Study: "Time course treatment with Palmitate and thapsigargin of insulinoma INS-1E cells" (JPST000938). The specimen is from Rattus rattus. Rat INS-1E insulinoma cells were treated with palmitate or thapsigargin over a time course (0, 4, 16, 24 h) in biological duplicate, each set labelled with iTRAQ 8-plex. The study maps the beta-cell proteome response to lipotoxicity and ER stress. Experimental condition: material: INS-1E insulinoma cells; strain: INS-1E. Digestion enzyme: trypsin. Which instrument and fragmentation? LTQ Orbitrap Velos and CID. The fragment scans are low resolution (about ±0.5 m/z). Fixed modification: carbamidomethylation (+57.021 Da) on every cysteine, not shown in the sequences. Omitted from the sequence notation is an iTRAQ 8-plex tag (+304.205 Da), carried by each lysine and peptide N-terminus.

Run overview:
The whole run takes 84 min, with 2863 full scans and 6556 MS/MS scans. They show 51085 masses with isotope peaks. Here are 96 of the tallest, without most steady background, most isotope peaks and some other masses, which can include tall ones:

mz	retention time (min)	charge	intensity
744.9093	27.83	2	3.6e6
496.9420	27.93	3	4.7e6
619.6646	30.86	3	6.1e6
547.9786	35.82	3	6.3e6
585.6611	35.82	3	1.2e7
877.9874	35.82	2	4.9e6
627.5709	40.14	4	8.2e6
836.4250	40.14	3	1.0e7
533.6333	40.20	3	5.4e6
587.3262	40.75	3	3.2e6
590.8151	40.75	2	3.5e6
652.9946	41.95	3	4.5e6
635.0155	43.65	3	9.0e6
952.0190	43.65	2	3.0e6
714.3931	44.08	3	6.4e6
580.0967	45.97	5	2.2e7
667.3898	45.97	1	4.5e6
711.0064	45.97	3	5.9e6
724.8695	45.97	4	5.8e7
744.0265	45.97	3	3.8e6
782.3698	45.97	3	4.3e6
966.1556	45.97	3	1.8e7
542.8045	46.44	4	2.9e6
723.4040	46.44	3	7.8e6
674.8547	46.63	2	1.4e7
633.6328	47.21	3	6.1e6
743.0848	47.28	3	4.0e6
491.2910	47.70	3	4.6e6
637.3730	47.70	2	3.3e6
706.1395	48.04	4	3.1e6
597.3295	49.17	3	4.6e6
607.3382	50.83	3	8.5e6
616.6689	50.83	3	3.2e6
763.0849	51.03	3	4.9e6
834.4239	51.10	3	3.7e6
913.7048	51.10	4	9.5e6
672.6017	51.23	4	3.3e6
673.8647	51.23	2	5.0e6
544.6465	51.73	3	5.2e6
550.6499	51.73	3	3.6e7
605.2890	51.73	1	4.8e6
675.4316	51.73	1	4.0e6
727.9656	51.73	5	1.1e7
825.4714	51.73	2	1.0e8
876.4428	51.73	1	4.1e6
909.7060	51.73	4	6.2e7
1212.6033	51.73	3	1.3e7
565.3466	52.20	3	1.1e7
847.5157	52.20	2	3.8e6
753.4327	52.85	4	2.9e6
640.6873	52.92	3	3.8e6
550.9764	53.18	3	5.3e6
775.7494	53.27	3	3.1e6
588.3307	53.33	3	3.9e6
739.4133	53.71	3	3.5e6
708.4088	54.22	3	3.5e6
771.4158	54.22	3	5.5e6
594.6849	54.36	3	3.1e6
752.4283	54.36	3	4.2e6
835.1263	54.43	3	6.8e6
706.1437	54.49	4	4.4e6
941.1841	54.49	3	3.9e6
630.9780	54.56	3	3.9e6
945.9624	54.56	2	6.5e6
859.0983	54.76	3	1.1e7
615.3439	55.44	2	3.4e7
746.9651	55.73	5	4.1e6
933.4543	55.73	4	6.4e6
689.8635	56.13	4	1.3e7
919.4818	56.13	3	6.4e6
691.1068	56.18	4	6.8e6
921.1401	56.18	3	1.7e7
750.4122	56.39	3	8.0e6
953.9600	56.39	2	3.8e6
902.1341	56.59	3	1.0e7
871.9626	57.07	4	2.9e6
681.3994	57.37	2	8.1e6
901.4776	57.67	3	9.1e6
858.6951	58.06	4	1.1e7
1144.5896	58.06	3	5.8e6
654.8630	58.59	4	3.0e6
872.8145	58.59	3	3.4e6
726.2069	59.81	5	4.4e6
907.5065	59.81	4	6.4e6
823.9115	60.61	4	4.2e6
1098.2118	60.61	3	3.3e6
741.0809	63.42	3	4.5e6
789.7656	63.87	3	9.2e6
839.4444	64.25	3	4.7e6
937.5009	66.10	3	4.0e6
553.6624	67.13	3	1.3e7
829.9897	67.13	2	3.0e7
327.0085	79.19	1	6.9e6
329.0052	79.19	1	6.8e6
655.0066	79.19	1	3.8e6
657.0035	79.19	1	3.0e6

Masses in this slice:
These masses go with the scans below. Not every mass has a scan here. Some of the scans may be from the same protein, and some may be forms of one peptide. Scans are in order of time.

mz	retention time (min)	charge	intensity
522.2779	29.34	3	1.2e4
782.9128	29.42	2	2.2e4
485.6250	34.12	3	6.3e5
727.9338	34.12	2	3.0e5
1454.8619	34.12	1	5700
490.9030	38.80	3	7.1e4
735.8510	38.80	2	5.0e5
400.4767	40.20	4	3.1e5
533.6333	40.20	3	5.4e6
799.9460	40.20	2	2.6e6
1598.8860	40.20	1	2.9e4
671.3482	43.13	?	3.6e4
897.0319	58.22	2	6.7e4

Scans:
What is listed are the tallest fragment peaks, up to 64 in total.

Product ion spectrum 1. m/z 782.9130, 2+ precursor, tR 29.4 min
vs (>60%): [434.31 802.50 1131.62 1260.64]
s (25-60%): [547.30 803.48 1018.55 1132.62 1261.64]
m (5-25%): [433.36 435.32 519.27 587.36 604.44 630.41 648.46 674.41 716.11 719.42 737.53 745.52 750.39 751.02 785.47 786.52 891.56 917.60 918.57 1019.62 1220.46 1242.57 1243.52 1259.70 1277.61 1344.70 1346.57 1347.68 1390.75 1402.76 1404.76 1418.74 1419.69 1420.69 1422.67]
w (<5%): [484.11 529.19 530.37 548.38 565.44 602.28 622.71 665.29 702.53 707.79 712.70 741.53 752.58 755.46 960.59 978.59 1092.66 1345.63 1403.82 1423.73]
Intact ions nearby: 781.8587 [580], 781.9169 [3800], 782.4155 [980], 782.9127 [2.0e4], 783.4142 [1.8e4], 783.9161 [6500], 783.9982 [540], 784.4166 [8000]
Sequences that fit:
* EITDQSGGAGGLR (confident, 99%)
Assignments: 434.31 -> b1, 435.32 -> b1 isotope, 519.27 -> a2, 547.30 -> b2, 548.38 -> b2 isotope, 587.36 -> y7, 630.41 -> b3-H2O, 648.46 -> b3, 674.41 -> y8, 745.52 -> b4-H2O, 785.47 -> y9-NH3, 786.52 -> y9-NH3 isotope, 802.50 -> y9, 803.48 -> y9 isotope, 891.56 -> b5, 917.60 -> y10, 918.57 -> y10 isotope, 960.59 -> b6-H2O, 978.59 -> b6, 1018.55 -> y11, 1019.62 -> y11 isotope, 1092.66 -> b8, 1131.62 -> y12, 1132.62 -> y12 isotope, 1259.70 -> b11-H2O, 1260.64 -> b11-NH3, 1261.64 -> b11-NH3 isotope, 1277.61 -> b11, 1390.75 -> b12

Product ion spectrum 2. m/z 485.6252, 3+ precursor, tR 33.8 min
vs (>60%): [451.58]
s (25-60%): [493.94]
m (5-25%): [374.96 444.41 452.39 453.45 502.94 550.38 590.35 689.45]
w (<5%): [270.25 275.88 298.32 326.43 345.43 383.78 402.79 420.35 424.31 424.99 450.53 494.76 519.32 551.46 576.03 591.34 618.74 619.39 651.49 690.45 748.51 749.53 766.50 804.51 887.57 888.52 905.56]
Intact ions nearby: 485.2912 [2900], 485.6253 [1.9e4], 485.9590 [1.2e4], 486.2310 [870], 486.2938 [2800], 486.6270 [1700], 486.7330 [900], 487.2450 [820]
Sequences that fit:
* DVAVDTVK (confident, 99%)
Assignments: 345.43 -> b4 2+, 374.96 -> y4-H2O 2+, 424.31 -> y5-H2O 2+, 444.41 -> b6-H2O 2+, 451.58 -> y1, 452.39 -> y1 isotope, 453.45 -> b6 2+, 493.94 -> b7-H2O 2+, 502.94 -> b7 2+, 519.32 -> b2, 550.38 -> y2, 551.46 -> y2 isotope, 590.35 -> b3, 591.34 -> b3 isotope, 689.45 -> b4, 690.45 -> b4 isotope, 748.51 -> y4-H2O, 749.53 -> y4-H2O isotope, 766.50 -> y4, 804.51 -> b5, 887.57 -> b6-H2O, 888.52 -> b6-H2O isotope, 905.56 -> b6

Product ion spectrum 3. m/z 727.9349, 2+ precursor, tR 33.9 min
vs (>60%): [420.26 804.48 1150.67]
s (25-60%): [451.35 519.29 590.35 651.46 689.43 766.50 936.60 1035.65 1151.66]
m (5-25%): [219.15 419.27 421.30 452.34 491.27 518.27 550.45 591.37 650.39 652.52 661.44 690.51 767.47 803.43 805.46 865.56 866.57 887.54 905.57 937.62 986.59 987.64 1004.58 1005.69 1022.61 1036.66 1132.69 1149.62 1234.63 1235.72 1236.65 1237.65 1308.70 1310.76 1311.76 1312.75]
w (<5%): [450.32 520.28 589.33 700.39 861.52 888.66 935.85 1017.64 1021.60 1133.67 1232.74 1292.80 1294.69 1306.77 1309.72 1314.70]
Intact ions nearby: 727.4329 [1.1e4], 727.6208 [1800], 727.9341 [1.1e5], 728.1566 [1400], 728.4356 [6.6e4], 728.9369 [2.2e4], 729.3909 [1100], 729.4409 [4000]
Same neutral mass as scan 2, at another charge and at about the same time. Recurring here: that scan's b2, b3, b4, b5, b6, y1, y2 and y4.
Sequences that fit:
* DVAVDTVK (confident, 99%)
Assignments: 420.26 -> b1, 421.30 -> b1 isotope, 451.35 -> y1, 452.34 -> y1 isotope, 491.27 -> a2, 518.27 -> y7 2+, 519.29 -> b2, 520.28 -> b2 isotope, 550.45 -> y2, 590.35 -> b3, 591.37 -> b3 isotope, 651.46 -> y3, 652.52 -> y3 isotope, 661.44 -> a4, 689.43 -> b4, 690.51 -> b4 isotope, 766.50 -> y4, 767.47 -> y4 isotope, 804.48 -> b5, 805.46 -> b5 isotope, 865.56 -> y5, 866.57 -> y5 isotope, 887.54 -> b6-H2O, 888.66 -> b6-H2O isotope, 905.57 -> b6, 936.60 -> y6, 937.62 -> y6 isotope, 986.59 -> b7-H2O, 987.64 -> b7-H2O isotope, 1004.58 -> b7, 1005.69 -> b7 isotope, 1017.64 -> y7-H2O, 1035.65 -> y7, 1036.66 -> y7 isotope

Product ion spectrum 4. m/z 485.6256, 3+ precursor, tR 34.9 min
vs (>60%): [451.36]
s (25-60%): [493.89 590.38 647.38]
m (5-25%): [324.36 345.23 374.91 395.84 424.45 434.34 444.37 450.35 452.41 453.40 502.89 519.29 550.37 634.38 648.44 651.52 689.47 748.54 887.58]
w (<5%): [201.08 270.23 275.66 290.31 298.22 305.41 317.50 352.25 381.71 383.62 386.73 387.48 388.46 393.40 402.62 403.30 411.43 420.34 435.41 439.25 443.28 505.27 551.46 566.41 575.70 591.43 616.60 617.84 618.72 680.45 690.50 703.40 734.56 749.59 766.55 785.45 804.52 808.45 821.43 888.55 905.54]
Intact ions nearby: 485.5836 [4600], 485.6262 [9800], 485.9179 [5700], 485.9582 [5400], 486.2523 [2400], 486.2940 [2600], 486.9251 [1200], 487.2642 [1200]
The same neutral mass as scan 3, in a different charge state. Shared peaks include scan 3's b3, b4, b5, b6, y1, y2, y3 and y4.
Sequences that fit:
* DVAVDTVK (confident, 99%)
Assignments: 345.23 -> b4 2+, 420.34 -> b1, 434.34 -> y1-NH3, 435.41 -> y1-NH3 isotope, 444.37 -> b6-H2O 2+, 451.36 -> y1, 452.41 -> y1 isotope, 453.40 -> b6 2+, 493.89 -> b7-H2O 2+, 502.89 -> b7 2+, 519.29 -> b2, 550.37 -> y2, 551.46 -> y2 isotope, 590.38 -> b3, 591.43 -> b3 isotope, 634.38 -> y3-NH3, 651.52 -> y3, 689.47 -> b4, 690.50 -> b4 isotope, 766.55 -> y4, 804.52 -> b5, 887.58 -> b6-H2O, 888.55 -> b6-H2O isotope, 905.54 -> b6

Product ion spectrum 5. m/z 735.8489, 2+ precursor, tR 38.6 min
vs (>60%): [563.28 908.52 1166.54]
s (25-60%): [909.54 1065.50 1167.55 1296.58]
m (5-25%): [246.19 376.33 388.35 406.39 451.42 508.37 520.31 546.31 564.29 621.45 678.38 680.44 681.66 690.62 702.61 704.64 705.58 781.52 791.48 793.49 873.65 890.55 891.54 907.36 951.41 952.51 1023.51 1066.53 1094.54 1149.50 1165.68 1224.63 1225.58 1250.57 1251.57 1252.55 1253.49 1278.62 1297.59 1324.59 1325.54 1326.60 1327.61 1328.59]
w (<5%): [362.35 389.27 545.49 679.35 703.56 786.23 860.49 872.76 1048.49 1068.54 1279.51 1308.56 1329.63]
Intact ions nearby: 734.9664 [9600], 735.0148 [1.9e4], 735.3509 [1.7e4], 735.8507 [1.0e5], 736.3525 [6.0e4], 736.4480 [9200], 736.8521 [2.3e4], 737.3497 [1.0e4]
Sequences that fit:
* TNCLDCLDR (confident, 99%)
Assignments: 406.39 -> b1, 520.31 -> b2, 546.31 -> y4-NH3, 563.28 -> y4, 564.29 -> y4 isotope, 678.38 -> y5, 679.35 -> y5 isotope, 680.44 -> b3, 791.48 -> y6, 793.49 -> b4, 890.55 -> b5-H2O, 908.52 -> b5, 909.54 -> b5 isotope, 951.41 -> y7, 952.51 -> y7 isotope, 1048.49 -> y8-NH3, 1065.50 -> y8, 1066.53 -> y8 isotope, 1068.54 -> b6, 1278.62 -> b8-H2O, 1296.58 -> b8, 1297.59 -> b8 isotope

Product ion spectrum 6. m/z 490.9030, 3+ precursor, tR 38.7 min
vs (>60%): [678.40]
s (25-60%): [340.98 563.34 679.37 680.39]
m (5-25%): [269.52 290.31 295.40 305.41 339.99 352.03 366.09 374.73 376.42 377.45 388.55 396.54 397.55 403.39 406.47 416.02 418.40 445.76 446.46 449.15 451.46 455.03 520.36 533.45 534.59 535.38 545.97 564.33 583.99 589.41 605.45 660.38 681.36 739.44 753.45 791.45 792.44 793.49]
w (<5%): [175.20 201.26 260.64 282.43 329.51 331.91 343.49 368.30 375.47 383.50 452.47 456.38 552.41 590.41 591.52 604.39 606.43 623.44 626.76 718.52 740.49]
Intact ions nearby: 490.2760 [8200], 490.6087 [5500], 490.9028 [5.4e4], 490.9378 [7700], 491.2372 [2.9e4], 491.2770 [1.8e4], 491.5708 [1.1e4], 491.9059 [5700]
Same neutral mass as scan 5, at another charge and at about the same time. Recurring here: that scan's b1, b2, b3, b4, y4, y5 and y6.
Sequences that fit:
* TNCLDCLDR (confident, 99%)
Assignments: 175.20 -> y1, 290.31 -> y2, 339.99 -> y5 2+, 340.98 -> b3 2+, 396.54 -> y6 2+, 397.55 -> b4 2+, 403.39 -> y3, 406.47 -> b1, 455.03 -> b5 2+, 520.36 -> b2, 533.45 -> y8 2+, 563.34 -> y4, 564.33 -> y4 isotope, 660.38 -> y5-H2O, 678.40 -> y5, 679.37 -> y5 isotope, 680.39 -> b3, 681.36 -> b3 isotope, 791.45 -> y6, 792.44 -> y6 isotope, 793.49 -> b4

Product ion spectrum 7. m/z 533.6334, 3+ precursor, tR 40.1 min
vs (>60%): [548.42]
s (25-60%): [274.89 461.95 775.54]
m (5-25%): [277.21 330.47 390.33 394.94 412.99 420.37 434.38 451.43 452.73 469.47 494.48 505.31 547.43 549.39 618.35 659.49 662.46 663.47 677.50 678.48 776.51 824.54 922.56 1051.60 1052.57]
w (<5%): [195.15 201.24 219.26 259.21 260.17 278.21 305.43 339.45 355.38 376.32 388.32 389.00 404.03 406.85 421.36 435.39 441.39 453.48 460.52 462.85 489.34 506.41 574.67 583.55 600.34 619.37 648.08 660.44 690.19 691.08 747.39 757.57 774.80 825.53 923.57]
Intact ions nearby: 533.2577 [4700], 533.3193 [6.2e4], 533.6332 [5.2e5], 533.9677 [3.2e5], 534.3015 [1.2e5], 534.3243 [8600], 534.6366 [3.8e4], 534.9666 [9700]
Sequences that fit:
* ELDIM[Oxidation]EPK (confident, 99%)
Assignments: 274.89 -> y2 2+, 388.32 -> b4 2+, 412.99 -> y4 2+, 434.38 -> b1, 435.39 -> b1 isotope, 451.43 -> y1, 460.52 -> y5-H2O 2+, 461.95 -> b5 2+, 469.47 -> y5 2+, 547.43 -> b2, 548.42 -> y2, 549.39 -> y2 isotope, 659.49 -> y3-H2O, 660.44 -> y3-H2O isotope, 662.46 -> b3, 663.47 -> b3 isotope, 677.50 -> y3, 678.48 -> y3 isotope, 757.57 -> b4-H2O, 775.54 -> b4, 776.51 -> b4 isotope, 824.54 -> y4, 825.53 -> y4 isotope, 922.56 -> b5, 923.57 -> b5 isotope, 1051.60 -> b6

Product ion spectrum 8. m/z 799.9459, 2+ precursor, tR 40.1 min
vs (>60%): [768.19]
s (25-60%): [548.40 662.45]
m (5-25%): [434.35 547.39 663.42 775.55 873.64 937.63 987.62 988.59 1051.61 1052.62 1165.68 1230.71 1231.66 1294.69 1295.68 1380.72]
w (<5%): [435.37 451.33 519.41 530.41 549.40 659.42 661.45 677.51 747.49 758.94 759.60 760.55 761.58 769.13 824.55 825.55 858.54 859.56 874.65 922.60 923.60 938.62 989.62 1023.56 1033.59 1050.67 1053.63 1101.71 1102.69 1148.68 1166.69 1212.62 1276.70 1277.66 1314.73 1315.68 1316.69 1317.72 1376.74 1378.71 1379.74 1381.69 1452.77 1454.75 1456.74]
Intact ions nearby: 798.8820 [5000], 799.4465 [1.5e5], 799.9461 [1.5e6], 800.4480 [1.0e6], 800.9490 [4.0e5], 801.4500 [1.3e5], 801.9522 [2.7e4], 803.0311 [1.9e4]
Same neutral mass as scan 7, at another charge and at about the same time. Shared peaks include that scan's b3, b4, b5, b6, y1, y2, y3 and y4.
Sequences that fit:
* ELDIM[Oxidation]EPK (confident, 99%)
Assignments: 434.35 -> b1, 435.37 -> b1 isotope, 451.33 -> y1, 547.39 -> b2, 548.40 -> y2, 549.40 -> y2 isotope, 659.42 -> y3-H2O, 662.45 -> b3, 663.42 -> b3 isotope, 677.51 -> y3, 747.49 -> a4, 775.55 -> b4, 824.55 -> y4, 825.55 -> y4 isotope, 922.60 -> b5, 923.60 -> b5 isotope, 937.63 -> y5, 938.62 -> y5 isotope, 1051.61 -> b6, 1052.62 -> y6, 1053.63 -> y6 isotope, 1165.68 -> y7, 1166.69 -> y7 isotope

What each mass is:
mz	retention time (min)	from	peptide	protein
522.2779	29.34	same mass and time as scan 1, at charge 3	EITDQSGGAGGLR	Tmed10
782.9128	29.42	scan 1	EITDQSGGAGGLR	Tmed10
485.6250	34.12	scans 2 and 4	DVAVDTVK	Synj1
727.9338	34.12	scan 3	DVAVDTVK	Synj1
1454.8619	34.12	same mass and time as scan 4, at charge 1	DVAVDTVK	Synj1
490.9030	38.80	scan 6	TNCLDCLDR	Synj1
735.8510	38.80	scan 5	TNCLDCLDR	Synj1
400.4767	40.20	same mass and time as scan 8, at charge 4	ELDIM[Oxidation]EPK	Psmd2
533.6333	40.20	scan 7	ELDIM[Oxidation]EPK	Psmd2
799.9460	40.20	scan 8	ELDIM[Oxidation]EPK	Psmd2
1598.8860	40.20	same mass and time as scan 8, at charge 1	ELDIM[Oxidation]EPK	Psmd2
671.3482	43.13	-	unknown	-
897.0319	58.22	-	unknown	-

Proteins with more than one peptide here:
- Scans 2, 3, 4, 5 and 6: 2 peptides of Synaptojanin-1 (Synj1, Q62910, Rattus norvegicus). These scans cover residues 381-389 and 652-659 of its 1574 residues.